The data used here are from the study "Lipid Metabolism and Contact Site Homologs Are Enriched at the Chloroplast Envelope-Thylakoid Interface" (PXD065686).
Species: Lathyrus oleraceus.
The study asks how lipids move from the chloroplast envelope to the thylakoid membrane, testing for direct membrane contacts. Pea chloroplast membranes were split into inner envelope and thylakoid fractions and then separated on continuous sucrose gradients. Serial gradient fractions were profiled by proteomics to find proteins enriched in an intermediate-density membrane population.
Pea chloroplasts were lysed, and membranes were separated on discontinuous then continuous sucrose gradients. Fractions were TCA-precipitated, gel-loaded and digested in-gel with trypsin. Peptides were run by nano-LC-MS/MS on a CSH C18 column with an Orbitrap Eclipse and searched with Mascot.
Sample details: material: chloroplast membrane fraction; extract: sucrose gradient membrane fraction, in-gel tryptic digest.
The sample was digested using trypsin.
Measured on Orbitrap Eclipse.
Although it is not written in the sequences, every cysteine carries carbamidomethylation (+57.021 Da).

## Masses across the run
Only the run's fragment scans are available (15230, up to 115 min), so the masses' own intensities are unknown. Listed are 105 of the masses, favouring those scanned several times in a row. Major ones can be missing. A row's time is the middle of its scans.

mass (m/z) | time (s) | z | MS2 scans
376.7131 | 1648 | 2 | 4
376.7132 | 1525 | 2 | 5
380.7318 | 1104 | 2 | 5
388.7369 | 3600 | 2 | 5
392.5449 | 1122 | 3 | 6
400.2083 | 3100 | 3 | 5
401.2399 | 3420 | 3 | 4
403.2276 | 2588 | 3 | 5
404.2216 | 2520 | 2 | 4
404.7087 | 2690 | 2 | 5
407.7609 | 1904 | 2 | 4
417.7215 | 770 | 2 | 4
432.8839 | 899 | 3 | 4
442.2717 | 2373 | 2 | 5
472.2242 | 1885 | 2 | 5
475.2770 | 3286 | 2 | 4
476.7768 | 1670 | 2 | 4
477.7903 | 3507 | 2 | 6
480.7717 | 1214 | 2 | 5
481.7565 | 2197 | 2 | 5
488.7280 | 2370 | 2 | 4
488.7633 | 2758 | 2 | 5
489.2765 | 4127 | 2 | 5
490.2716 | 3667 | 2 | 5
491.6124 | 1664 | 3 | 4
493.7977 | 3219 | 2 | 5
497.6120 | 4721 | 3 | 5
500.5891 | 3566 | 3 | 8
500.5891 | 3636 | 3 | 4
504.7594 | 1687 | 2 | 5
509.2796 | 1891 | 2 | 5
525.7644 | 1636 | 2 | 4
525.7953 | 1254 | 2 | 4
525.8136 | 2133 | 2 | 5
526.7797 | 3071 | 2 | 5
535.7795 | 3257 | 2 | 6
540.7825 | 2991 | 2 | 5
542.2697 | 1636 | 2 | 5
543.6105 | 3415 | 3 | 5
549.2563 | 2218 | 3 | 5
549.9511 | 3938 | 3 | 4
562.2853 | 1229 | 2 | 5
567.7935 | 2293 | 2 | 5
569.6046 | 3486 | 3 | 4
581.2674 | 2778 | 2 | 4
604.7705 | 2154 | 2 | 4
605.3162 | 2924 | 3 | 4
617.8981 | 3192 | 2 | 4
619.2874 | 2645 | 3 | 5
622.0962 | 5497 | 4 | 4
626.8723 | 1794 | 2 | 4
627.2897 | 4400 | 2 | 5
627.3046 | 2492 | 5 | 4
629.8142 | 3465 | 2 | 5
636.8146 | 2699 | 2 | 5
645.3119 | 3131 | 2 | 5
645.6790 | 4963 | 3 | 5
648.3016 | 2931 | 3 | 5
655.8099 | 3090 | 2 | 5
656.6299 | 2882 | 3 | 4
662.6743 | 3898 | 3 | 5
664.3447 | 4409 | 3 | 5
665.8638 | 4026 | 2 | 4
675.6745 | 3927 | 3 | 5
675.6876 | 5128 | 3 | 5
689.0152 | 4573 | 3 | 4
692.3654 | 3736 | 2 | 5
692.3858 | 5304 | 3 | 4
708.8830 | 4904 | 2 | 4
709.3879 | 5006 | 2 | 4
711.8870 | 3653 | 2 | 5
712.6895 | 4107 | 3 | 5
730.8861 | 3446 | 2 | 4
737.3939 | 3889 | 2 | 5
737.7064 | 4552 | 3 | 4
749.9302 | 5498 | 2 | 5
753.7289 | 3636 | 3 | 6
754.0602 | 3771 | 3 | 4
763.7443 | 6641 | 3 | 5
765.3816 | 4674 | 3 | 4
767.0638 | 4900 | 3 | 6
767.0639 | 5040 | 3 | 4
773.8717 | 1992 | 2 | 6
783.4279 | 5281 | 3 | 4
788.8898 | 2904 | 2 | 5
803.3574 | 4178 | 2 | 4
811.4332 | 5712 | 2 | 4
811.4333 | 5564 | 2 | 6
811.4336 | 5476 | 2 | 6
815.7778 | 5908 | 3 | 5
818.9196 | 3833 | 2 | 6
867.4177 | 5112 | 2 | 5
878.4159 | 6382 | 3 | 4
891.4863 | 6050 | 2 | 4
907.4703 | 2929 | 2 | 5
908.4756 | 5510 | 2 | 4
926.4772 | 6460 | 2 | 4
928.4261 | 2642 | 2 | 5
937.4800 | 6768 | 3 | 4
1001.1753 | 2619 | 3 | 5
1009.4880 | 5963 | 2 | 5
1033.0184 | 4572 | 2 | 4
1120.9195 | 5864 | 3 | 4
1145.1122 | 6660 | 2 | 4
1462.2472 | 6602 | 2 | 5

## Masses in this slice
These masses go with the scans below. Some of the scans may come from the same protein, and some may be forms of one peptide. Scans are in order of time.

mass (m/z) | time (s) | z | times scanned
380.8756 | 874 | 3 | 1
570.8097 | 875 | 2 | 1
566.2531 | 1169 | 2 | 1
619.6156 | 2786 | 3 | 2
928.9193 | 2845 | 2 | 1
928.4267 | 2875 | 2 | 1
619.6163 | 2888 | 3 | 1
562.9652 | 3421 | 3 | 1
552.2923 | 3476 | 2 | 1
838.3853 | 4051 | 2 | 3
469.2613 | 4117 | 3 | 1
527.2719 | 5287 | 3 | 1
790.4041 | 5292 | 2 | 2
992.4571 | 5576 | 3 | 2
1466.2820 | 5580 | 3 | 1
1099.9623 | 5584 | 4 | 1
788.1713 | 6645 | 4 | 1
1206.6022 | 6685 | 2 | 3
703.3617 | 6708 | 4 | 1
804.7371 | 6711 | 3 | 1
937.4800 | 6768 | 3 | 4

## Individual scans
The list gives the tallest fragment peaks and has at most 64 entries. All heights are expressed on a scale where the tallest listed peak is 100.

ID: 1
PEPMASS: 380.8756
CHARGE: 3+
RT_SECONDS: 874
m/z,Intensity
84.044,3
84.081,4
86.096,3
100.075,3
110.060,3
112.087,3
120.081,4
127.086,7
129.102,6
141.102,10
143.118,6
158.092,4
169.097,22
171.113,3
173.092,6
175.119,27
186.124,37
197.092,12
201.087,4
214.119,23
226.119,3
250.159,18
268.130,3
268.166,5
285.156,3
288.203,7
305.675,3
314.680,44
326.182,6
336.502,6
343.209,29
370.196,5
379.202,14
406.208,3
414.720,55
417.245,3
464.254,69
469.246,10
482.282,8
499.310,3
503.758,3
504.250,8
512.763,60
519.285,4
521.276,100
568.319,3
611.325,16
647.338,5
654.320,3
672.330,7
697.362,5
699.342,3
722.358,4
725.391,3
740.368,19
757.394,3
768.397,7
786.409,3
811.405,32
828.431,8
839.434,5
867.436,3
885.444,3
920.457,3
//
Peak annotations: 175.119 -> y1 +R | 343.209 -> y3 +PA | 499.310 -> y4 +R | 250.159 -> y4++ | 314.680 -> y5++ +E | 757.394 -> y6 +E | 379.202 -> y6++ | 828.431 -> y7 +A | 414.720 -> y7++ | 464.254 -> y8++ +V | 521.276 -> y9++ +N | 214.119 -> b2 +VN | 158.092 -> y1-NH3 | 326.182 -> y3-NH3 | 482.282 -> y4-NH3 | 611.325 -> y5-NH3 | 305.675 -> y5-H2O++ | 740.368 -> y6-NH3 | 370.196 -> y6-H2O++ | 811.405 -> y7-NH3 | 406.208 -> y7-NH3++ | 512.763 -> y9-NH3++ | 197.092 -> b2-NH3 | 186.124 -> a2 | 141.102 -> int(PA-CO) | 143.118 -> int(VA-CO) | 169.097 -> int(PA) | 171.113 -> int(VA) | 173.092 -> int(AE-CO) | 201.087 -> int(AE) | 285.156 -> int(NVA) | 84.044 -> E-H2O immonium | 112.087 -> R-NH3 immonium
Possible sequences:
1) VNVAEERPAR (confidence 0.99)
Source protein: RNA-binding protein cp31b (KIW84_041942, A0A9D4XEC0)

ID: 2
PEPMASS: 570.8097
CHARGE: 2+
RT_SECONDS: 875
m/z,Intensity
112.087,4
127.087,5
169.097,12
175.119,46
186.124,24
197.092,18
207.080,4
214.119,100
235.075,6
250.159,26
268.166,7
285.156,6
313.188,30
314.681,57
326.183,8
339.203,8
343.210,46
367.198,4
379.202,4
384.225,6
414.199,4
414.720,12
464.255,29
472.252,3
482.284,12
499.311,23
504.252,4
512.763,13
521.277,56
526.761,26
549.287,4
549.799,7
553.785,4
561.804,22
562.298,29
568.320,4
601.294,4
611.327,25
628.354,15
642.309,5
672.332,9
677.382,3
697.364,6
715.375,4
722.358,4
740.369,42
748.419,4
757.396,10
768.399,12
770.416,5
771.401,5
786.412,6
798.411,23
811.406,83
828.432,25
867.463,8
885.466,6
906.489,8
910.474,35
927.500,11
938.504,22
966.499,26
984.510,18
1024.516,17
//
The same neutral mass as scan 1, in a different charge state and at about the same time. The peaks in common include scan 1's y4, y5++, y6, y6++, y7, y7++, y8++ and y9++.
Peak annotations: 175.119 -> y1 +R | 343.210 -> y3 +PA | 499.311 -> y4 +R | 628.354 -> y5 +E | 314.681 -> y5++ | 757.396 -> y6 +E | 379.202 -> y6++ | 828.432 -> y7 +A | 414.720 -> y7++ | 927.500 -> y8 +V | 464.255 -> y8++ | 521.277 -> y9++ +N | 214.119 -> b2 +VN | 313.188 -> b3 +V | 384.225 -> b4 +A | 642.309 -> b6 +EE | 798.411 -> b7 +R | 966.499 -> b9 +PA | 326.183 -> y3-NH3 | 482.284 -> y4-NH3 | 611.327 -> y5-NH3 | 740.369 -> y6-NH3 | 811.406 -> y7-NH3 | 910.474 -> y8-NH3 | 1024.516 -> y9-NH3 | 512.763 -> y9-NH3++ | 197.092 -> b2-NH3 | 367.198 -> b4-NH3 | 186.124 -> a2 | 770.416 -> a7 | 938.504 -> a9 | 561.804 -> precursor-H2O++ | 562.298 -> precursor-NH3++ | 169.097 -> int(PA) | 285.156 -> int(NVA) | 414.199 -> int(NVAE) | 112.087 -> R-NH3 immonium
Possible sequences:
1) VNVAEERPAR (confidence 0.99)
Source protein: RNA-binding protein cp31b (KIW84_041942, A0A9D4XEC0)

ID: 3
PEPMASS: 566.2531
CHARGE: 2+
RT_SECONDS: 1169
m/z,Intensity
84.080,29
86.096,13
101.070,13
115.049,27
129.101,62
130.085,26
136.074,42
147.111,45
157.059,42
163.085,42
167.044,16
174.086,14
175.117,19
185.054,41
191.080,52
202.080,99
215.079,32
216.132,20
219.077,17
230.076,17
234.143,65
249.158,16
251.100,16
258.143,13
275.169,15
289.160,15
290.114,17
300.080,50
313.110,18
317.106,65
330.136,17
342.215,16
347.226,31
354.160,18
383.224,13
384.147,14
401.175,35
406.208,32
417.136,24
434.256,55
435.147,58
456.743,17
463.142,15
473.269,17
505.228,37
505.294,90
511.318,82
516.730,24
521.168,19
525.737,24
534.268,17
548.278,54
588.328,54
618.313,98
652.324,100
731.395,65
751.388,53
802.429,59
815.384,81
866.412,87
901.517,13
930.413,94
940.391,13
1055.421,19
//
Peak annotations: 147.111 -> y1 +K | 234.143 -> y2 +S | 347.226 -> y3 +L | 434.256 -> y4 +S | 505.294 -> y5 +A | 652.324 -> y6 +M(+15.99) | 815.384 -> y7 +Y | 930.413 -> y8 +D | 202.080 -> b2 +SN | 317.106 -> b3 +D | 129.101 -> y1-H2O | 130.085 -> y1-NH3 | 216.132 -> y2-H2O | 588.328 -> y6-CH4SO | 751.388 -> y7-CH4SO | 866.412 -> y8-CH4SO | 185.054 -> b2-NH3 | 300.080 -> b3-NH3 | 463.142 -> b4-NH3 | 174.086 -> a2 | 84.080 -> K-NH3 immonium | 86.096 -> L/I immonium | 136.074 -> Y immonium
Possible sequences:
1) SNDYM(+15.99)ASLSK (confidence 0.99)
Source protein: Uncharacterized protein (KIW84_064100, A0A9D4WBP2)

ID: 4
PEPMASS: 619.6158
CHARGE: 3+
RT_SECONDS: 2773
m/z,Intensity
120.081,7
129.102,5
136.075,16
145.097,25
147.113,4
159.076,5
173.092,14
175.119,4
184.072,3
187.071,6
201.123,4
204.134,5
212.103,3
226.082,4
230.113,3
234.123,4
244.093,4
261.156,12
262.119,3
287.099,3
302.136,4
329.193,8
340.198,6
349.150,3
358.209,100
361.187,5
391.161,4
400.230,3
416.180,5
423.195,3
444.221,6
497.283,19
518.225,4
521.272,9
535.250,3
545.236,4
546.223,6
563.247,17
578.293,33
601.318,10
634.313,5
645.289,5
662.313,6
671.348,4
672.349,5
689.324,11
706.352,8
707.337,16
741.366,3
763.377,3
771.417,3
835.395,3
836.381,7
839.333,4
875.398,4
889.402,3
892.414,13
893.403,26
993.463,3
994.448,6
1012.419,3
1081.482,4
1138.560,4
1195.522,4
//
Peak annotations: 147.113 -> y1 +K | 204.134 -> y2 +G | 261.156 -> y3 +G | 358.209 -> y4 +P | 521.272 -> y5 +Y | 578.293 -> y6 +G | 707.337 -> y7 +Q(+0.98) | 836.381 -> y8 +E | 893.403 -> y9 +G | 994.448 -> y10 +T | 1081.482 -> y11 +S | 1195.522 -> y12 +N | 173.092 -> b2 +TA | 302.136 -> b3 +E | 416.180 -> b4 +N | 563.247 -> b5 +F | 662.313 -> b6 +V | 129.102 -> y1-H2O | 340.198 -> y4-H2O | 545.236 -> b5-H2O | 546.223 -> b5-NH3 | 645.289 -> b6-NH3 | 145.097 -> a2 | 535.250 -> a5 | 159.076 -> int(TG) | 187.071 -> int(GE) | 212.103 -> int(PGG) | 226.082 -> int(EN-H2O) | 234.123 -> int(NF-CO) | 244.093 -> int(EN) | 262.119 -> int(NF) | 361.187 -> int(NFV) | 391.161 -> int(ENF) | 120.081 -> F immonium | 136.075 -> Y immonium
Possible sequences:
1) TAENFVNSTGEQ(+0.98)GYPGGK (confidence 0.80)
2) TAENFVN(+0.98)STGEQGYPGGK (confidence 0.10)
The site of the modification is ambiguous.
Source protein: Chlorophyll a-b binding protein, chloroplastic (KIW84_015744, A0A9D5BRN9)

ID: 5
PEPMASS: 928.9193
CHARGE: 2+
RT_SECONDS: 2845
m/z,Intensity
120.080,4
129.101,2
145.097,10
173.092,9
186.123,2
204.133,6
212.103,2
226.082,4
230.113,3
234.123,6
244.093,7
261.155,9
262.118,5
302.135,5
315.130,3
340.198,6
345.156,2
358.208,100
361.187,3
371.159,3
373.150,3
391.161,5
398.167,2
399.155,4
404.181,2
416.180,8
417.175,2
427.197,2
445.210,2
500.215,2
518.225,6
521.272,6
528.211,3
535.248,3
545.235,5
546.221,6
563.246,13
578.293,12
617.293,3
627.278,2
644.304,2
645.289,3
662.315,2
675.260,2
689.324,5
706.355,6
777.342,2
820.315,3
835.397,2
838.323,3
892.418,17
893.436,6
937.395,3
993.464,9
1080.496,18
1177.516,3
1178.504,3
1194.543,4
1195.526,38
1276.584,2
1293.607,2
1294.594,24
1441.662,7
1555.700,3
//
Peak annotations: 204.133 -> y2 +GK | 261.155 -> y3 +G | 358.208 -> y4 +P | 521.272 -> y5 +Y | 578.293 -> y6 +G | 706.355 -> y7 +Q | 835.397 -> y8 +E | 892.418 -> y9 +G | 993.464 -> y10 +T | 1080.496 -> y11 +S | 1195.526 -> y12 +N(+0.98) | 1294.594 -> y13 +V | 1441.662 -> y14 +F | 1555.700 -> y15 +N | 173.092 -> b2 +TA | 302.135 -> b3 +E | 416.180 -> b4 +N | 563.246 -> b5 +F | 662.315 -> b6 +V | 777.342 -> b7 +N(+0.98) | 129.101 -> y1-H2O | 186.123 -> y2-H2O | 340.198 -> y4-H2O | 689.324 -> y7-NH3 | 1177.516 -> y12-H2O | 1178.504 -> y12-NH3 | 1276.584 -> y13-H2O | 398.167 -> b4-H2O | 399.155 -> b4-NH3 | 545.235 -> b5-H2O | 546.221 -> b5-NH3 | 644.304 -> b6-H2O | 645.289 -> b6-NH3 | 145.097 -> a2 | 535.248 -> a5 | 212.103 -> int(PGG) | 226.082 -> int(EN-H2O) | 234.123 -> int(NF-CO) | 244.093 -> int(EN) | 262.118 -> int(NF) | 315.130 -> int(AEN) | 361.187 -> int(NFV) | 373.150 -> int(ENF-H2O) | 391.161 -> int(ENF) | 120.080 -> F immonium
Possible sequences:
1) TAENFVN(+0.98)STGEQGYPGGK (confidence 0.99)
Source protein: Chlorophyll a-b binding protein, chloroplastic (KIW84_015744, A0A9D5BRN9)

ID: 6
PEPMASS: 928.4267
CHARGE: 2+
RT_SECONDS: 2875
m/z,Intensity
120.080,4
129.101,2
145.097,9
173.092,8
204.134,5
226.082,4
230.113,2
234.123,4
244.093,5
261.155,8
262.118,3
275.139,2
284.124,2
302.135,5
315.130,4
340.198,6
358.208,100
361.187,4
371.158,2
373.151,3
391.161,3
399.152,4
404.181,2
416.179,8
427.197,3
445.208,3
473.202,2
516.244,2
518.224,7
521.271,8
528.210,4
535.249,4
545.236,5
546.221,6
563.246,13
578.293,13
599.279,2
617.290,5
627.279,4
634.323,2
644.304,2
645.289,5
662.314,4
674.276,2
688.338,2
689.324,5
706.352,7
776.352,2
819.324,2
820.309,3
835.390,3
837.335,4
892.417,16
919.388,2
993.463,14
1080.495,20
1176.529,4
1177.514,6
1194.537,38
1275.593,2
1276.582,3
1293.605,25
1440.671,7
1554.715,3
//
Relative to scan 5, this peptide measures about 0.99 Da lighter. Recurring here: scan 5's y4, y5, y6, y7, y8, y9, y10 and y11. Moved by the same mass: that scan's b7 to 776.352, y12 to 1194.537, y13 to 1293.605, y14 to 1440.671, y15 to 1554.715.
Peak annotations: 204.134 -> y2 +GK | 261.155 -> y3 +G | 358.208 -> y4 +P | 521.271 -> y5 +Y | 578.293 -> y6 +G | 706.352 -> y7 +Q | 835.390 -> y8 +E | 892.417 -> y9 +G | 993.463 -> y10 +T | 1080.495 -> y11 +S | 1194.537 -> y12 +N | 1293.605 -> y13 +V | 1440.671 -> y14 +F | 1554.715 -> y15 +N | 173.092 -> b2 +TA | 302.135 -> b3 +E | 416.179 -> b4 +N | 563.246 -> b5 +F | 662.314 -> b6 +V | 776.352 -> b7 +N | 129.101 -> y1-H2O | 340.198 -> y4-H2O | 689.324 -> y7-NH3 | 1176.529 -> y12-H2O | 1177.514 -> y12-NH3 | 1275.593 -> y13-H2O | 1276.582 -> y13-NH3 | 284.124 -> b3-H2O | 399.152 -> b4-NH3 | 545.236 -> b5-H2O | 546.221 -> b5-NH3 | 644.304 -> b6-H2O | 645.289 -> b6-NH3 | 145.097 -> a2 | 535.249 -> a5 | 634.323 -> a6 | 226.082 -> int(EN-H2O) | 234.123 -> int(NF-CO) | 244.093 -> int(EN) | 262.118 -> int(NF) | 315.130 -> int(AEN) | 361.187 -> int(NFV) | 373.151 -> int(ENF-H2O) | 391.161 -> int(ENF) | 120.080 -> F immonium
Possible sequences:
1) TAENFVNSTGEQGYPGGK (confidence 0.99)
Source protein: Chlorophyll a-b binding protein, chloroplastic (KIW84_015744, A0A9D5BRN9)

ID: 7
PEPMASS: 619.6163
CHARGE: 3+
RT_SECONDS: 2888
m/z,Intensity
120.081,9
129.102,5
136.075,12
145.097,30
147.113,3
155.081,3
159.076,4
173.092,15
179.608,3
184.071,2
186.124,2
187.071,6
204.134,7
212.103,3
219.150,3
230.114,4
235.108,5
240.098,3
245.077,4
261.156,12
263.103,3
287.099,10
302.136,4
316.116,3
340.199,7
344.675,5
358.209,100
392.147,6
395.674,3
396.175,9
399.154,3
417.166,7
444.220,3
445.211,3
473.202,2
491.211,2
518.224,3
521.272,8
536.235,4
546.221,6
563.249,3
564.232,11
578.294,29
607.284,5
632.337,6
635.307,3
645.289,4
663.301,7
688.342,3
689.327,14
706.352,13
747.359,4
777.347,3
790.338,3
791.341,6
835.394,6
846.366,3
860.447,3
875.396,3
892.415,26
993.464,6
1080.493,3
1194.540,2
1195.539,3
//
The same neutral mass as scan 5, in a different charge state. A modification may sit on another residue here, which would move the fragments between the two sites. The peaks in common include that scan's y4, y5, y6, y7, y8, y9, y10 and y11.
Peak annotations: 147.113 -> y1 +K | 204.134 -> y2 +G | 261.156 -> y3 +G | 358.209 -> y4 +P | 179.608 -> y4++ | 521.272 -> y5 +Y | 578.294 -> y6 +G | 706.352 -> y7 +Q | 835.394 -> y8 +E | 892.415 -> y9 +G | 993.464 -> y10 +T | 1080.493 -> y11 +S | 1194.540 -> y12 +N | 173.092 -> b2 +TA | 302.136 -> b3 +E | 417.166 -> b4 +N(+0.98) | 564.232 -> b5 +F | 663.301 -> b6 +V | 777.347 -> b7 +N | 129.102 -> y1-H2O | 186.124 -> y2-H2O | 340.199 -> y4-H2O | 689.327 -> y7-NH3 | 875.396 -> y9-NH3 | 155.081 -> b2-H2O | 399.154 -> b4-H2O | 546.221 -> b5-H2O | 645.289 -> b6-H2O | 846.366 -> b8-H2O | 145.097 -> a2 | 536.235 -> a5 | 635.307 -> a6 | 159.076 -> int(TG) | 187.071 -> int(GE) | 212.103 -> int(PGG) | 235.108 -> int(N(+0.98)F-CO) | 245.077 -> int(EN(+0.98)) | 263.103 -> int(N(+0.98)F) | 316.116 -> int(AEN(+0.98)) | 392.147 -> int(EN(+0.98)F) | 491.211 -> int(EN(+0.98)FV) | 120.081 -> F immonium | 136.075 -> Y immonium | 1195.539 -> y12 isotope
Possible sequences:
1) TAEN(+0.98)FVNSTGEQGYPGGK (confidence 0.99)
Source protein: Chlorophyll a-b binding protein, chloroplastic (KIW84_015744, A0A9D5BRN9)

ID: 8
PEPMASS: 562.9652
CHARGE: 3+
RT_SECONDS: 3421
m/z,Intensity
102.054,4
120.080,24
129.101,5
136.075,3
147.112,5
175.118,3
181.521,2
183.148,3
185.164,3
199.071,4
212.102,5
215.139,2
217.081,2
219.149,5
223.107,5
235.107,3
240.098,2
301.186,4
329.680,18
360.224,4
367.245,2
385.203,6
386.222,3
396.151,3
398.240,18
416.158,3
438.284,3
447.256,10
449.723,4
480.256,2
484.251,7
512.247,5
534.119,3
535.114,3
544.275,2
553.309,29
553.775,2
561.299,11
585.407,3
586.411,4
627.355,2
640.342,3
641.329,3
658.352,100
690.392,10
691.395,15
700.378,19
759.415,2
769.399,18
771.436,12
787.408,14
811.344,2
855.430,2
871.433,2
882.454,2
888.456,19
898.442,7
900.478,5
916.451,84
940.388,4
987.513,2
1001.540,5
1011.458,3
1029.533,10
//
Peak annotations: 147.112 -> y1 +K | 360.224 -> y4 +GGV | 447.256 -> y5 +S | 561.299 -> y6 +N | 658.352 -> y7 +P | 329.680 -> y7++ | 771.436 -> y8 +L | 386.222 -> y8++ | 900.478 -> y9 +E | 987.513 -> y10 +S | 367.245 -> b3 +RPI | 438.284 -> b4 +A | 553.309 -> b5 +D | 700.378 -> b6 +F | 787.408 -> b7 +S | 916.451 -> b8 +E | 1029.533 -> b9 +L | 129.101 -> y1-H2O | 544.275 -> y6-NH3 | 640.342 -> y7-H2O | 641.329 -> y7-NH3 | 175.118 -> b3-H2O++ | 769.399 -> b7-H2O | 385.203 -> b7-H2O++ | 898.442 -> b8-H2O | 449.723 -> b8-H2O++ | 759.415 -> a7 | 888.456 -> a8 | 1001.540 -> a9 | 199.071 -> int(SE-H2O) | 212.102 -> int(PN) | 217.081 -> int(SE) | 235.107 -> int(FS) | 512.247 -> int(PNSGGV) | 102.054 -> E immonium | 120.080 -> F immonium
Possible sequences:
1) RPIADFSELPNSGGVK (confidence 0.99)
Source protein: peptidylprolyl isomerase (KIW84_062167, A0A9D4W4L5)

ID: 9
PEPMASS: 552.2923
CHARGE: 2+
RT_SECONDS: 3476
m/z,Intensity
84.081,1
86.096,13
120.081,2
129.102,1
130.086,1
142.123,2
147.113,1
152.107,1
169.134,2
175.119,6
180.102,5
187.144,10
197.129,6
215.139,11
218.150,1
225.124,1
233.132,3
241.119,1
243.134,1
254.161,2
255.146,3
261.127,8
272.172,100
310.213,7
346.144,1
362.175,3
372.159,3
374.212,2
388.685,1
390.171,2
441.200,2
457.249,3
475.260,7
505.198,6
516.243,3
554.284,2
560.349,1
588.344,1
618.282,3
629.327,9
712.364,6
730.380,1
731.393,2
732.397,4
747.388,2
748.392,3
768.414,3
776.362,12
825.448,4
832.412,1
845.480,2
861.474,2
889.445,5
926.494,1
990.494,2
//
Peak annotations: 175.119 -> y1 +R | 272.172 -> y2 +P | 516.243 -> y4 +ED | 629.327 -> y5 +I | 776.362 -> y6 +M(+15.99) | 388.685 -> y6++ | 889.445 -> y7 +I | 990.494 -> y8 +T | 215.139 -> b2 +LT | 475.260 -> b4 +IM(+15.99) | 588.344 -> b5 +I | 832.412 -> b7 +ED | 254.161 -> y2-H2O | 255.146 -> y2-NH3 | 712.364 -> y6-CH4SO | 825.448 -> y7-CH4SO | 926.494 -> y8-CH4SO | 197.129 -> b2-H2O | 310.213 -> b3-H2O | 457.249 -> b4-H2O | 768.414 -> b7-CH4SO | 187.144 -> a2 | 560.349 -> a5 | 225.124 -> int(IE-H2O) | 233.132 -> int(IM(+15.99)-CO) | 243.134 -> int(IE) | 261.127 -> int(IM(+15.99)) | 362.175 -> int(TIM(+15.99)) | 372.159 -> int(M(+15.99)IE-H2O) | 374.212 -> int(IM(+15.99)I) | 390.171 -> int(M(+15.99)IE) | 505.198 -> int(M(+15.99)IED) | 86.096 -> L/I immonium
Possible sequences:
1) LTIM(+15.99)IEDPR (confidence 0.99)
Source protein: Ycf3-interacting protein 1 (KIW84_043333, A0A9D4XDN6)

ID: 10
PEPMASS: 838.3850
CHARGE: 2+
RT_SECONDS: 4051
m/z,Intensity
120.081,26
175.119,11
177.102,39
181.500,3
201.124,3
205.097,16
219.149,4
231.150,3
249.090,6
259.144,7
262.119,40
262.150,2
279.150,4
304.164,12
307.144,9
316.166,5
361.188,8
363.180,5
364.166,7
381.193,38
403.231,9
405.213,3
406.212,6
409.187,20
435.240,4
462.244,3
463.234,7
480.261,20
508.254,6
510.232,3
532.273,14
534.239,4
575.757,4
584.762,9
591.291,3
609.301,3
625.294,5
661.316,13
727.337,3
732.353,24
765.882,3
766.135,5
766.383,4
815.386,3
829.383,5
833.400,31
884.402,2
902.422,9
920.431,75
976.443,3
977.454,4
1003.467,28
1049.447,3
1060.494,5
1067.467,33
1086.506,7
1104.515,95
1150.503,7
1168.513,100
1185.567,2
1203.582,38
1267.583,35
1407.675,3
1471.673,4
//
Peak annotations: 175.119 -> y1 +R | 304.164 -> y2 +E | 403.231 -> y3 +V | 532.273 -> y4 +E | 661.316 -> y5 +E | 732.353 -> y6 +A | 833.400 -> y7 +T | 920.431 -> y8 +S | 1067.467 -> y9 +M(+15.99) | 534.239 -> y9++ | 1168.513 -> y10 +T | 584.762 -> y10++ | 1267.583 -> y11 +V | 1471.673 -> y13 +GF | 205.097 -> b2 +GF | 262.119 -> b3 +G | 409.187 -> b4 +F | 508.254 -> b5 +V | 609.301 -> b6 +T | 815.386 -> y7-H2O | 902.422 -> y8-H2O | 1003.467 -> y9-CH4SO | 1104.515 -> y10-CH4SO | 1150.503 -> y10-H2O | 575.757 -> y10-H2O++ | 1203.582 -> y11-CH4SO | 625.294 -> y11-H2O++ | 1407.675 -> y13-CH4SO | 727.337 -> y13-H2O++ | 591.291 -> b6-H2O | 177.102 -> a2 | 381.193 -> a4 | 480.261 -> a5 | 829.383 -> precursor-H2O++ | 201.124 -> int(VT) | 249.090 -> int(TM(+15.99)) | 405.213 -> int(GFVT) | 120.081 -> F immonium
Possible sequences:
1) GFGFVTM(+15.99)STAEEVER (confidence 0.99)
Source protein: RNA-binding protein cp31b (KIW84_041942, A0A9D4XEC0)

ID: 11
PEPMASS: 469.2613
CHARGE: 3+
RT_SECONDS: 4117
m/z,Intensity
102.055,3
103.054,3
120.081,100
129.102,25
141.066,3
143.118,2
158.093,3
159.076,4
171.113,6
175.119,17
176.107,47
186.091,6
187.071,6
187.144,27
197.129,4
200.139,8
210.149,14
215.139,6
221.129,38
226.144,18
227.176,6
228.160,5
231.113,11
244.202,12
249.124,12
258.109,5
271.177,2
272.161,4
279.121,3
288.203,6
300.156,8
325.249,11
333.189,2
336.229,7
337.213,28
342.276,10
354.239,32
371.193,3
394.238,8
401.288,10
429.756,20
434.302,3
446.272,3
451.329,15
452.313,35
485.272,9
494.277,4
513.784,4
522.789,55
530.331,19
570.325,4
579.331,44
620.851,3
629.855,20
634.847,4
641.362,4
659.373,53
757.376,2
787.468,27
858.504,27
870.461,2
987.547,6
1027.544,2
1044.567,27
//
Peak annotations: 175.119 -> y1 +R | 288.203 -> y2 +L | 401.288 -> y3 +L | 530.331 -> y4 +E | 659.373 -> y5 +E | 787.468 -> y6 +K | 394.238 -> y6++ | 858.504 -> y7 +A | 429.756 -> y7++ | 987.547 -> y8 +E | 494.277 -> y8++ | 1044.567 -> y9 +G | 522.789 -> y9++ | 579.331 -> y10++ +L | 629.855 -> y11++ +T | 249.124 -> b2 +FT | 158.093 -> y1-NH3 | 271.177 -> y2-NH3 | 641.362 -> y5-H2O | 485.272 -> y8-H2O++ | 1027.544 -> y9-NH3 | 513.784 -> y9-H2O++ | 570.325 -> y10-H2O++ | 620.851 -> y11-H2O++ | 231.113 -> b2-H2O | 221.129 -> a2 | 143.118 -> int(LG-CO) | 159.076 -> int(GE-CO) | 171.113 -> int(LG) | 187.071 -> int(GE) | 187.144 -> int(TL-CO) | 197.129 -> int(TL-H2O) | 200.139 -> int(AK) | 215.139 -> int(TL) | 227.176 -> int(LL) | 258.109 -> int(GEA) | 272.161 -> int(TLG) | 300.156 -> int(LGE) | 371.193 -> int(LGEA) | 102.055 -> E immonium | 120.081 -> F immonium
Possible sequences:
1) FTLGEAKEELLR (confidence 0.99)
Source protein: Protein LOW PSII ACCUMULATION 3 (KIW84_076939, A0A9D4W0I5)

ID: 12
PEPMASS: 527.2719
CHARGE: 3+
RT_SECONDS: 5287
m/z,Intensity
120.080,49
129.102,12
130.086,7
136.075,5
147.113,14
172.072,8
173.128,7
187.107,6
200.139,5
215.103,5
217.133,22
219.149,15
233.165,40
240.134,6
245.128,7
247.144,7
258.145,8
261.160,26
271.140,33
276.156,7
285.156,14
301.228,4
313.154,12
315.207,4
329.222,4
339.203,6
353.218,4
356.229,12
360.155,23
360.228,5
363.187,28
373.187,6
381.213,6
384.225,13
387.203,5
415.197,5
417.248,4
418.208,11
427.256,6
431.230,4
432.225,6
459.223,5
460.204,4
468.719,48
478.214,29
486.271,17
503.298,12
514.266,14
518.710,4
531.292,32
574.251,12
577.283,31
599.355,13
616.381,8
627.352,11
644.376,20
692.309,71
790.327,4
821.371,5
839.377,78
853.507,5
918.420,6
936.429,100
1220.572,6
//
Peak annotations: 147.113 -> y1 +K | 276.156 -> y2 +E | 363.187 -> y3 +S | 478.214 -> y4 +D | 577.283 -> y5 +V | 692.309 -> y6 +D | 839.377 -> y7 +F | 936.429 -> y8 +P | 468.719 -> y8++ | 1220.572 -> y11 +GNL | 261.160 -> b2 +IF | 360.228 -> b3 +V | 417.248 -> b4 +G | 531.292 -> b5 +N | 644.376 -> b6 +L | 129.102 -> y1-H2O | 130.086 -> y1-NH3 | 258.145 -> y2-H2O | 460.204 -> y4-H2O | 821.371 -> y7-H2O | 918.420 -> y8-H2O | 514.266 -> b5-NH3 | 627.352 -> b6-NH3 | 233.165 -> a2 | 503.298 -> a5 | 616.381 -> a6 | 172.072 -> int(GN) | 187.107 -> int(DV-CO) | 215.103 -> int(DV) | 217.133 -> int(PF-CO) | 219.149 -> int(FV-CO) | 245.128 -> int(PF) | 247.144 -> int(FV) | 271.140 -> int(VGN) | 285.156 -> int(GNL) | 360.155 -> int(PFD) | 384.225 -> int(VGNL) | 418.208 -> int(FVGN) | 459.223 -> int(PFDV) | 574.251 -> int(PFDVD) | 120.080 -> F immonium
Possible sequences:
1) IFVGNLPFDVDSEK (confidence 0.99)
Source protein: RNA-binding protein cp31b (KIW84_041942, A0A9D4XEC0)

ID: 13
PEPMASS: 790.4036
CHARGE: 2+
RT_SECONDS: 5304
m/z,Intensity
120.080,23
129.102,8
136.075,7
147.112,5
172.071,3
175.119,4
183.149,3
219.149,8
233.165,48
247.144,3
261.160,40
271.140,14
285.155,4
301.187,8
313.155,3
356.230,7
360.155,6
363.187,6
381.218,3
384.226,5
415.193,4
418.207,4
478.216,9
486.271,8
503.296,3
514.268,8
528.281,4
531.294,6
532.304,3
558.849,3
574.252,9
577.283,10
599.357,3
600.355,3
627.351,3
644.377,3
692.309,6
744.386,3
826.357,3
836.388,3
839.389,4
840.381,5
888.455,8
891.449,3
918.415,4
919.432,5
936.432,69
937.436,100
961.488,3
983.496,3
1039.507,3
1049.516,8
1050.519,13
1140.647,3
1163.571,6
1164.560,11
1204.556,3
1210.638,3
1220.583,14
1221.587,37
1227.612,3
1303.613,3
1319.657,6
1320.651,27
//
Same neutral mass as scan 12, at another charge and at about the same time. Shared peaks include scan 12's y1, y3, y4, y5, y6, y7, y8 and y11.
Peak annotations: 147.112 -> y1 +K | 363.187 -> y3 +SE | 478.216 -> y4 +D | 577.283 -> y5 +V | 692.309 -> y6 +D | 839.389 -> y7 +F | 936.432 -> y8 +P | 1049.516 -> y9 +L | 1163.571 -> y10 +N | 1220.583 -> y11 +G | 1319.657 -> y12 +V | 261.160 -> b2 +IF | 531.294 -> b5 +VGN | 644.377 -> b6 +L | 129.102 -> y1-H2O | 918.415 -> y8-H2O | 514.268 -> b5-NH3 | 627.351 -> b6-NH3 | 233.165 -> a2 | 503.296 -> a5 | 172.071 -> int(GN) | 219.149 -> int(FV-CO) | 247.144 -> int(FV) | 271.140 -> int(VGN) | 285.155 -> int(GNL) | 360.155 -> int(PFD) | 384.226 -> int(VGNL) | 418.207 -> int(FVGN) | 574.252 -> int(PFDVD) | 120.080 -> F immonium
Possible sequences:
1) IFVGNLPFDVDSEK (confidence 0.99)
Source protein: RNA-binding protein cp31b (KIW84_041942, A0A9D4XEC0)

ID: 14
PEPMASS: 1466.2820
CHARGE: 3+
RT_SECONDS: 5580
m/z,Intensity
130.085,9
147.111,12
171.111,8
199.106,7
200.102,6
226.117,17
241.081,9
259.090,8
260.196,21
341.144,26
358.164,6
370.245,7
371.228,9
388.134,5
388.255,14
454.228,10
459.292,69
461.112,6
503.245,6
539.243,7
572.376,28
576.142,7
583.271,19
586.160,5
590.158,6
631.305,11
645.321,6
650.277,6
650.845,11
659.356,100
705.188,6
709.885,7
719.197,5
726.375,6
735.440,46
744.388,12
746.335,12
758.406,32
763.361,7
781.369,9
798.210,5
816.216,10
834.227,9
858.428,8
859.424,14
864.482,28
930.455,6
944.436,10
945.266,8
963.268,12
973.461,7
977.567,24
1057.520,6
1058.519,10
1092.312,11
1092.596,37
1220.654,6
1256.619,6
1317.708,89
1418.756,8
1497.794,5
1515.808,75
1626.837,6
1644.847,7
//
Peak annotations: 147.111 -> y1 +K | 260.196 -> y2 +I | 388.255 -> y3 +Q | 459.292 -> y4 +A | 572.376 -> y5 +I | 735.440 -> y6 +Y | 864.482 -> y7 +E | 977.567 -> y8 +L | 1092.596 -> y9 +D | 1220.654 -> y10 +Q | 1317.708 -> y11 +P | 659.356 -> y11++ | 1418.756 -> y12 +T | 709.885 -> y12++ | 1515.808 -> y13 +P | 758.406 -> y13++ | 1644.847 -> y14 +E | 503.245 -> b5 | 631.305 -> b6 +Q | 744.388 -> b7 +L | 858.428 -> b8 +N | 973.461 -> b9 +D | 130.085 -> y1-NH3 | 370.245 -> y3-H2O | 371.228 -> y3-NH3 | 650.845 -> y11-NH3++ | 1497.794 -> y13-H2O | 1626.837 -> y14-H2O | 726.375 -> b7-H2O | 171.111 -> int(PT-CO) | 199.106 -> int(PT) | 200.102 -> int(AQ) | 226.117 -> int(PQ) | 241.081 -> int(EE-H2O) | 259.090 -> int(EE) | 341.144 -> int(PQD) | 358.164 -> int(VEE) | 388.134 -> int(EEE) | 454.228 -> int(PQDL) | 461.112 -> int(DDDD) | 539.243 -> int(PTPQD) | 583.271 -> int(PQDLE) | 746.335 -> int(PQDLEY)
Possible sequences:
1) VSSTQQLNDDDDDVEEDDDDDEEEEPTPQDLEYIAQIK (confidence 0.99)
Source protein: Ycf3-interacting protein 1 (KIW84_043333, A0A9D4XDN6)

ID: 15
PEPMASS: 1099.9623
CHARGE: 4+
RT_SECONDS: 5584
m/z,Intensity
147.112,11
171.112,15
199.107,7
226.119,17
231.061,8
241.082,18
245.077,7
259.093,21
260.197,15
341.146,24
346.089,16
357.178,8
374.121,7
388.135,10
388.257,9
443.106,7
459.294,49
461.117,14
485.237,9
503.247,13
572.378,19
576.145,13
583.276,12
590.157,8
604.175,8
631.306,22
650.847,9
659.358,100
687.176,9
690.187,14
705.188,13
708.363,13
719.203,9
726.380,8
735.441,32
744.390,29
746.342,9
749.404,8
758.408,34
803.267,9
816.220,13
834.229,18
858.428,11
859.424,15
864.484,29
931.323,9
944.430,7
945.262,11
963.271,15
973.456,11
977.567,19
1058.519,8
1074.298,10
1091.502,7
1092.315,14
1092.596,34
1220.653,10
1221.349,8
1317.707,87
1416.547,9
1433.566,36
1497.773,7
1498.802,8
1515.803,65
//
Same neutral mass as scan 14, at another charge and at about the same time. Recurring here: that scan's y7, y8, y9, y10, y11, y11++, y13 and y13++.
Peak annotations: 147.112 -> y1 +K | 260.197 -> y2 +I | 388.257 -> y3 +Q | 459.294 -> y4 +A | 572.378 -> y5 +I | 735.441 -> y6 +Y | 864.484 -> y7 +E | 977.567 -> y8 +L | 1092.596 -> y9 +D | 1220.653 -> y10 +Q | 1317.707 -> y11 +P | 659.358 -> y11++ | 1515.803 -> y13 +PT | 758.408 -> y13++ | 503.247 -> b5 | 631.306 -> b6 +Q | 744.390 -> b7 +L | 858.428 -> b8 +N | 973.456 -> b9 +D | 1433.566 -> b13 | 650.847 -> y11-NH3++ | 749.404 -> y13-H2O++ | 357.178 -> b4-H2O | 485.237 -> b5-H2O | 726.380 -> b7-H2O | 1416.547 -> b13-NH3 | 171.112 -> int(PT-CO) | 199.107 -> int(PT) | 226.119 -> int(PQ) | 231.061 -> int(DD) | 241.082 -> int(EE-H2O) | 245.077 -> int(ED) | 259.093 -> int(EE) | 341.146 -> int(PQD) | 346.089 -> int(DDD) | 374.121 -> int(EED) | 388.135 -> int(EEE) | 461.117 -> int(DDDD) | 583.276 -> int(PQDLE)
Possible sequences:
1) VSSTQQLNDDDDDVEEDDDDDEEEEPTPQDLEYIAQIK (confidence 0.90)
Source protein: Ycf3-interacting protein 1 (KIW84_043333, A0A9D4XDN6)

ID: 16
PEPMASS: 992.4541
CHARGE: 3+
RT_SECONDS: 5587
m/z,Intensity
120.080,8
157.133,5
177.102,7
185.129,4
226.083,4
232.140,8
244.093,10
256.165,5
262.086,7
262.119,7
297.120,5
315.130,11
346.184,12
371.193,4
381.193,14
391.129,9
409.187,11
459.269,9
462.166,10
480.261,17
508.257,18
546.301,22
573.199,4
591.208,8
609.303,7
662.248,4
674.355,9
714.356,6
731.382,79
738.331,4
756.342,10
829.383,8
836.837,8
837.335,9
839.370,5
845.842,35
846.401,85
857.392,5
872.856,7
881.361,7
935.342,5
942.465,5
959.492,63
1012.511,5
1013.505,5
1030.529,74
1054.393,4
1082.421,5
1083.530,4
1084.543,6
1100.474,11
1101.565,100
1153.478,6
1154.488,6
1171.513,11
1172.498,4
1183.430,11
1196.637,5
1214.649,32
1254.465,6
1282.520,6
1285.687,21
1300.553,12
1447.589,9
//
Peak annotations: 232.140 -> y2 +GR | 346.184 -> y3 +N | 459.269 -> y4 +L | 546.301 -> y5 +S | 674.355 -> y6 +Q | 731.382 -> y7 +G | 846.401 -> y8 +D | 959.492 -> y9 +L | 1030.529 -> y10 +A | 1101.565 -> y11 +A | 1214.649 -> y12 +I | 1285.687 -> y13 +A | 262.119 -> b3 +GFG | 409.187 -> b4 +F | 508.257 -> b5 +V | 609.303 -> b6 +T | 756.342 -> b7 +M(+15.99) | 857.392 -> b8 +T | 1100.474 -> b10 +NE | 1171.513 -> b11 +A | 1300.553 -> b12 +E | 1447.589 -> b13 +M(+15.99) | 714.356 -> y7-NH3 | 829.383 -> y8-NH3 | 942.465 -> y9-NH3 | 1012.511 -> y10-H2O | 1013.505 -> y10-NH3 | 1084.543 -> y11-NH3 | 1196.637 -> y12-H2O | 738.331 -> b7-H2O | 839.370 -> b8-H2O | 1154.488 -> b11-NH3 | 177.102 -> a2 | 381.193 -> a4 | 480.261 -> a5 | 157.133 -> int(AI-CO) | 185.129 -> int(AI) | 226.083 -> int(NE-H2O) | 244.093 -> int(NE) | 256.165 -> int(AIA) | 262.086 -> int(M(+15.99)N) | 297.120 -> int(NEA-H2O) | 315.130 -> int(NEA) | 371.193 -> int(AALD) | 391.129 -> int(EM(+15.99)N) | 462.166 -> int(AEM(+15.99)N) | 120.080 -> F immonium
Possible sequences:
1) GFGFVTM(+15.99)TNEAEM(+15.99)NEAIAALDGQSLNGR (confidence 0.99)
Source protein: RNA-binding protein cp31b (KIW84_041942, A0A9D4XEC0)

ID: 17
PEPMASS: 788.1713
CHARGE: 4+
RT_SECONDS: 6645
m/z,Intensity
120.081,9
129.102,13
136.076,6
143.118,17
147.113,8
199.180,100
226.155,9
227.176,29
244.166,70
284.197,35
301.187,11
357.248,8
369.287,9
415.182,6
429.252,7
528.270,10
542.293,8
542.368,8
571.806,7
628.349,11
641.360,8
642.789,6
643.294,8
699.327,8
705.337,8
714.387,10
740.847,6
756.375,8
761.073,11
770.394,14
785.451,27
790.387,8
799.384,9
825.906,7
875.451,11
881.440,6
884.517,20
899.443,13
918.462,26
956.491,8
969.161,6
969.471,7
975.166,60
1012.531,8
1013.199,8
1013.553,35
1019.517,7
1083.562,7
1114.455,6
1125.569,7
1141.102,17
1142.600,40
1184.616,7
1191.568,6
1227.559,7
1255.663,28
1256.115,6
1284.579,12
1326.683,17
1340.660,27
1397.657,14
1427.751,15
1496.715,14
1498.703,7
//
Peak annotations: 147.113 -> y1 +K | 244.166 -> y2 +P | 357.248 -> y3 +I | 542.368 -> y5 +GK | 785.451 -> y7 +NE | 884.517 -> y8 +V | 1013.553 -> y9 +E | 1142.600 -> y10 +E | 571.806 -> y10++ | 628.349 -> y11++ +L | 714.387 -> y13++ +TA | 1141.102 -> y21++ | 761.073 -> y21+++ | 875.451 -> y24+++ +DLD | 918.462 -> y25+++ +E | 975.166 -> y27+++ +GI | 227.176 -> b2 +LL | 284.197 -> b3 +G | 129.102 -> y1-H2O | 226.155 -> y2-H2O | 1125.569 -> y10-NH3 | 199.180 -> a2 | 415.182 -> int(GIED)
Possible sequences:
1) LLGIEDLDGPTRDDLVTALEEVNEGKIPK (confidence 0.99)
Source protein: Ycf3-interacting protein 1 (KIW84_043333, A0A9D4XDN6)

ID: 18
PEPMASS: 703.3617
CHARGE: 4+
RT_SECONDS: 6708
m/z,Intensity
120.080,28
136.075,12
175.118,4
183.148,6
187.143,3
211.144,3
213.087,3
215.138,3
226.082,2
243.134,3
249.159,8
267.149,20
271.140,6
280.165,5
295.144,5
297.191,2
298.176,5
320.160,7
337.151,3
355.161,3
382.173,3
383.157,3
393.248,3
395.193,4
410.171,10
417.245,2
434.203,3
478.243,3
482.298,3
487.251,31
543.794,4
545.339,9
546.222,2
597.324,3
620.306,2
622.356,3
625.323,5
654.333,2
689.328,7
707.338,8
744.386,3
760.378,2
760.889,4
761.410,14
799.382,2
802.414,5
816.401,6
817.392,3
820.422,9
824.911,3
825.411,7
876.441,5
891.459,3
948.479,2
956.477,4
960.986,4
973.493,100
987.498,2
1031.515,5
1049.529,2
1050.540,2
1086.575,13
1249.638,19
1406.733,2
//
Peak annotations: 175.118 -> y1 +R | 417.245 -> y3 +LE | 545.339 -> y4 +K | 761.410 -> y6 +TD | 876.441 -> y7 +D | 973.493 -> y8 +P | 487.251 -> y8++ | 1086.575 -> y9 +I | 543.794 -> y9++ | 1249.638 -> y10 +Y | 625.323 -> y10++ | 824.911 -> y14++ | 295.144 -> b2 +FF | 410.171 -> b3 +D | 620.306 -> b5 +PL | 707.338 -> b6 +S | 820.422 -> b7 +L | 891.459 -> b8 +A | 948.479 -> b9 +G | 1049.529 -> b10 +T | 744.386 -> y6-NH3 | 478.243 -> y8-H2O++ | 816.401 -> y14-NH3++ | 987.498 -> y18-NH3++ | 689.328 -> b6-H2O | 802.414 -> b7-H2O | 1031.515 -> b10-H2O | 267.149 -> a2 | 382.173 -> a3 | 183.148 -> int(PL-CO) | 187.143 -> int(TI-CO) | 211.144 -> int(PL) | 213.087 -> int(DP) | 215.138 -> int(TI) | 243.134 -> int(IE) | 271.140 -> int(NGV) | 280.165 -> int(PLS-H2O) | 298.176 -> int(PLS) | 320.160 -> int(GVY) | 434.203 -> int(NGVY) | 482.298 -> int(PLSLA) | 120.080 -> F immonium | 136.075 -> Y immonium | 1050.540 -> b10 isotope
Possible sequences:
1) FFDPLSLAGTIENGVYIPDTDKLER (confidence 0.99)
Source protein: Chlorophyll a-b binding protein, chloroplastic (KIW84_015744, A0A9D5BRN9)

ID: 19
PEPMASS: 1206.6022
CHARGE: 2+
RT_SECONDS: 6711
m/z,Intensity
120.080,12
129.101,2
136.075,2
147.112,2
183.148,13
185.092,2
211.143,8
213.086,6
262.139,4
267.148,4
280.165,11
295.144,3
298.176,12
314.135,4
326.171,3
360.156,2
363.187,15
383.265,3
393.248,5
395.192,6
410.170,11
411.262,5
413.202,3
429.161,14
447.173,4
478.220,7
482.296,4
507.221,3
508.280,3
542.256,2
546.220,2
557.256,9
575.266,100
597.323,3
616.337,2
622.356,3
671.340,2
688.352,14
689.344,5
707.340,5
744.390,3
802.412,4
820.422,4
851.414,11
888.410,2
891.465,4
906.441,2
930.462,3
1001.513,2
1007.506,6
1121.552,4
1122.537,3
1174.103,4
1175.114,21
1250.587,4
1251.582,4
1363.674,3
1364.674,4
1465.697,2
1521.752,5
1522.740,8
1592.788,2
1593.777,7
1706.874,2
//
Against scan 18, the neutral mass is about 398.23 Da lighter. Recurring here: scan 18's b2, b3, b6, b7 and b8. Shifted by that mass: that scan's y4 to 147.112 (y1 here), y6 to 363.187 (y3 here), y7 to 478.220 (y4 here), y8 to 575.266 (y5 here), y9 to 688.352 (y6 here).
Peak annotations: 147.112 -> y1 +K | 262.139 -> y2 +D | 363.187 -> y3 +T | 478.220 -> y4 +D | 575.266 -> y5 +P | 688.352 -> y6 +I | 851.414 -> y7 +Y | 1007.506 -> y9 +GV | 1121.552 -> y10 +N | 1250.587 -> y11 +E | 1363.674 -> y12 +I | 1521.752 -> y14 +GT | 1592.788 -> y15 +A | 295.144 -> b2 +FF | 410.170 -> b3 +D | 507.221 -> b4 +P | 707.340 -> b6 +LS | 820.422 -> b7 +L | 891.465 -> b8 +A | 129.101 -> y1-H2O | 557.256 -> y5-H2O | 802.412 -> b7-H2O | 930.462 -> b9-H2O | 267.148 -> a2 | 183.148 -> int(PL-CO) | 185.092 -> int(DP-CO) | 211.143 -> int(PL) | 213.086 -> int(DP) | 280.165 -> int(PLS-H2O) | 298.176 -> int(PLS) | 314.135 -> int(PDT) | 326.171 -> int(DPL) | 360.156 -> int(FDP) | 411.262 -> int(PLSL) | 413.202 -> int(DPLS) | 429.161 -> int(PDTD) | 482.296 -> int(PLSLA) | 120.080 -> F immonium | 136.075 -> Y immonium | 1251.582 -> y11 isotope | 1364.674 -> y12 isotope
Possible sequences:
1) FFDPLSLAGTIENGVYIPDTDK (confidence 0.99)
Source protein: Chlorophyll a-b binding protein, chloroplastic (KIW84_015744, A0A9D5BRN9)

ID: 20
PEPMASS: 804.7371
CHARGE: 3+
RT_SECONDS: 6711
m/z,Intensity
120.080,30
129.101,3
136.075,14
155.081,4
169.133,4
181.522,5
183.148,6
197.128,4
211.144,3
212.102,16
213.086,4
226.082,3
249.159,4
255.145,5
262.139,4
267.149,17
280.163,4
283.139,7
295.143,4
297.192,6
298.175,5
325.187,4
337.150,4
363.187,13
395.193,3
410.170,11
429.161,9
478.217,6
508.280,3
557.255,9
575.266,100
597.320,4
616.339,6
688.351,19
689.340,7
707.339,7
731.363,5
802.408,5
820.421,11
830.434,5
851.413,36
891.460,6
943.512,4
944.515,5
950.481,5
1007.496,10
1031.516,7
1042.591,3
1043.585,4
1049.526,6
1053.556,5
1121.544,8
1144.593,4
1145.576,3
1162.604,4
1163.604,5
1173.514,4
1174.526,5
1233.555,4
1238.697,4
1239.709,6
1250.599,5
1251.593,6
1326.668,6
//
Same neutral mass as scan 19, in a different charge state and at about the same time. The peaks in common include scan 19's y3, y4, y5, y6, y7, y9, y10 and y11.
Peak annotations: 262.139 -> y2 +DK | 363.187 -> y3 +T | 478.217 -> y4 +D | 575.266 -> y5 +P | 688.351 -> y6 +I | 851.413 -> y7 +Y | 950.481 -> y8 +V | 1007.496 -> y9 +G | 1121.544 -> y10 +N | 1250.599 -> y11 +E | 295.143 -> b2 +FF | 410.170 -> b3 +D | 707.339 -> b6 +PLS | 820.421 -> b7 +L | 891.460 -> b8 +A | 1049.526 -> b10 +GT | 1162.604 -> b11 +I | 129.101 -> y1-H2O | 557.255 -> y5-H2O | 1233.555 -> y11-NH3 | 802.408 -> b7-H2O | 1031.516 -> b10-H2O | 1144.593 -> b11-H2O | 267.149 -> a2 | 183.148 -> int(PL-CO) | 211.144 -> int(PL) | 213.086 -> int(DP) | 280.163 -> int(PLS-H2O) | 298.175 -> int(PLS) | 429.161 -> int(PDTD) | 120.080 -> F immonium | 136.075 -> Y immonium | 1163.604 -> b11 isotope | 1251.593 -> y11 isotope
Possible sequences:
1) FFDPLSLAGTIENGVYIPDTDK (confidence 0.99)
Source protein: Chlorophyll a-b binding protein, chloroplastic (KIW84_015744, A0A9D5BRN9)

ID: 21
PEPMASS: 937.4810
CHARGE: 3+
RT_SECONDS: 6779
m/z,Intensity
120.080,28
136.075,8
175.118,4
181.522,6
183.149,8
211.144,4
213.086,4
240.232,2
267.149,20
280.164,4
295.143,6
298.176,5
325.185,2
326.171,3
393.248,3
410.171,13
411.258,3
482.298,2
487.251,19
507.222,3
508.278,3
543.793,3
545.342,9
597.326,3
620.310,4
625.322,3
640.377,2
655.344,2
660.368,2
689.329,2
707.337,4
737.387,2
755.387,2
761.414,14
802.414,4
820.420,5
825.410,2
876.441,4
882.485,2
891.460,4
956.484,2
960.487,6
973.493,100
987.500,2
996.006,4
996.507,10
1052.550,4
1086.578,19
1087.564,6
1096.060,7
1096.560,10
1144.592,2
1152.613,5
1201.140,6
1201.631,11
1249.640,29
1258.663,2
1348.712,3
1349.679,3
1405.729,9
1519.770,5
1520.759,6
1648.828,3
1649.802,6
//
Same neutral mass as scan 18, at another charge. The peaks in common include that scan's y6, y7, y8, y8++, y9, y9++, y10 and y10++.
Peak annotations: 175.118 -> y1 +R | 545.342 -> y4 +KLE | 660.368 -> y5 +D | 761.414 -> y6 +T | 876.441 -> y7 +D | 973.493 -> y8 +P | 487.251 -> y8++ | 1086.578 -> y9 +I | 543.793 -> y9++ | 1249.640 -> y10 +Y | 625.322 -> y10++ | 1348.712 -> y11 +V | 1405.729 -> y12 +G | 1519.770 -> y13 +N | 1648.828 -> y14 +E | 960.487 -> y17++ +GTI | 996.006 -> y18++ +A | 1052.550 -> y19++ +L | 1096.060 -> y20++ +S | 1152.613 -> y21++ +L | 1201.140 -> y22++ +P | 295.143 -> b2 +FF | 410.171 -> b3 +D | 507.222 -> b4 +P | 620.310 -> b5 +L | 707.337 -> b6 +S | 820.420 -> b7 +L | 891.460 -> b8 +A | 987.500 -> y18-NH3++ | 1087.564 -> y20-NH3++ | 689.329 -> b6-H2O | 802.414 -> b7-H2O | 1144.592 -> b11-H2O | 267.149 -> a2 | 183.149 -> int(PL-CO) | 211.144 -> int(PL) | 213.086 -> int(DP) | 280.164 -> int(PLS-H2O) | 298.176 -> int(PLS) | 326.171 -> int(DPL) | 411.258 -> int(PLSL) | 482.298 -> int(PLSLA) | 120.080 -> F immonium | 136.075 -> Y immonium | 1096.560 -> y20++ isotope
Possible sequences:
1) FFDPLSLAGTIENGVYIPDTDKLER (confidence 0.99)
Source protein: Chlorophyll a-b binding protein, chloroplastic (KIW84_015744, A0A9D5BRN9)

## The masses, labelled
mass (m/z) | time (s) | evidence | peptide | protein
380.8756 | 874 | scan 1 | VNVAEERPAR | RNA-binding protein cp31b (A0A9D4XEC0)
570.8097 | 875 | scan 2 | VNVAEERPAR | RNA-binding protein cp31b (A0A9D4XEC0)
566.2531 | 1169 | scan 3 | SNDYM(+15.99)ASLSK | Uncharacterized protein (A0A9D4WBP2)
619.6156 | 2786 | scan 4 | TAENFVNSTGEQ(+0.98)GYPGGK (site uncertain) | Chlorophyll a-b binding protein, chloroplastic (A0A9D5BRN9)
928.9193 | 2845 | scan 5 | TAENFVN(+0.98)STGEQGYPGGK | Chlorophyll a-b binding protein, chloroplastic (A0A9D5BRN9)
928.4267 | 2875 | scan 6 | TAENFVNSTGEQGYPGGK | Chlorophyll a-b binding protein, chloroplastic (A0A9D5BRN9)
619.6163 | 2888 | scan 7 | TAEN(+0.98)FVNSTGEQGYPGGK | Chlorophyll a-b binding protein, chloroplastic (A0A9D5BRN9)
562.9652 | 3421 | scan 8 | RPIADFSELPNSGGVK | peptidylprolyl isomerase (A0A9D4W4L5)
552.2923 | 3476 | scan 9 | LTIM(+15.99)IEDPR | Ycf3-interacting protein 1 (A0A9D4XDN6)
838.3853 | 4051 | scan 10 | GFGFVTM(+15.99)STAEEVER | RNA-binding protein cp31b (A0A9D4XEC0)
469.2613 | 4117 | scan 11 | FTLGEAKEELLR | Protein LOW PSII ACCUMULATION 3 (A0A9D4W0I5)
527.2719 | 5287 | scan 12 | IFVGNLPFDVDSEK | RNA-binding protein cp31b (A0A9D4XEC0)
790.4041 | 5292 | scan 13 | IFVGNLPFDVDSEK | RNA-binding protein cp31b (A0A9D4XEC0)
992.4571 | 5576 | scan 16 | GFGFVTM(+15.99)TNEAEM(+15.99)NEAIAALDGQSLNGR | RNA-binding protein cp31b (A0A9D4XEC0)
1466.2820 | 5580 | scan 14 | VSSTQQLNDDDDDVEEDDDDDEEEEPTPQDLEYIAQIK | Ycf3-interacting protein 1 (A0A9D4XDN6)
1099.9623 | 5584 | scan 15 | VSSTQQLNDDDDDVEEDDDDDEEEEPTPQDLEYIAQIK | Ycf3-interacting protein 1 (A0A9D4XDN6)
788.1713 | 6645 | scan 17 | LLGIEDLDGPTRDDLVTALEEVNEGKIPK | Ycf3-interacting protein 1 (A0A9D4XDN6)
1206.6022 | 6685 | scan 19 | FFDPLSLAGTIENGVYIPDTDK | Chlorophyll a-b binding protein, chloroplastic (A0A9D5BRN9)
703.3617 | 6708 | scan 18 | FFDPLSLAGTIENGVYIPDTDKLER | Chlorophyll a-b binding protein, chloroplastic (A0A9D5BRN9)
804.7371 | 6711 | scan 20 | FFDPLSLAGTIENGVYIPDTDK | Chlorophyll a-b binding protein, chloroplastic (A0A9D5BRN9)
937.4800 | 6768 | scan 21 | FFDPLSLAGTIENGVYIPDTDKLER | Chlorophyll a-b binding protein, chloroplastic (A0A9D5BRN9)

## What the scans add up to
- Scans 1, 2, 10, 12, 13 and 16: 4 peptides of RNA-binding protein cp31b (KIW84_041942, A0A9D4XEC0). These scans cover residues 114-127, 155-169, 250-277 and 281-290 of its 292 residues.
- Scans 4, 5, 6, 7, 18, 19, 20 and 21: 3 peptides of Chlorophyll a-b binding protein, chloroplastic (KIW84_015744, A0A9D5BRN9). These scans cover residues 183-225 of its 260 residues.
- Scans 9, 14, 15 and 17: 3 peptides of Ycf3-interacting protein 1 (KIW84_043333, A0A9D4XDN6). These scans cover residues 75-112, 131-139 and 146-174 of its 277 residues.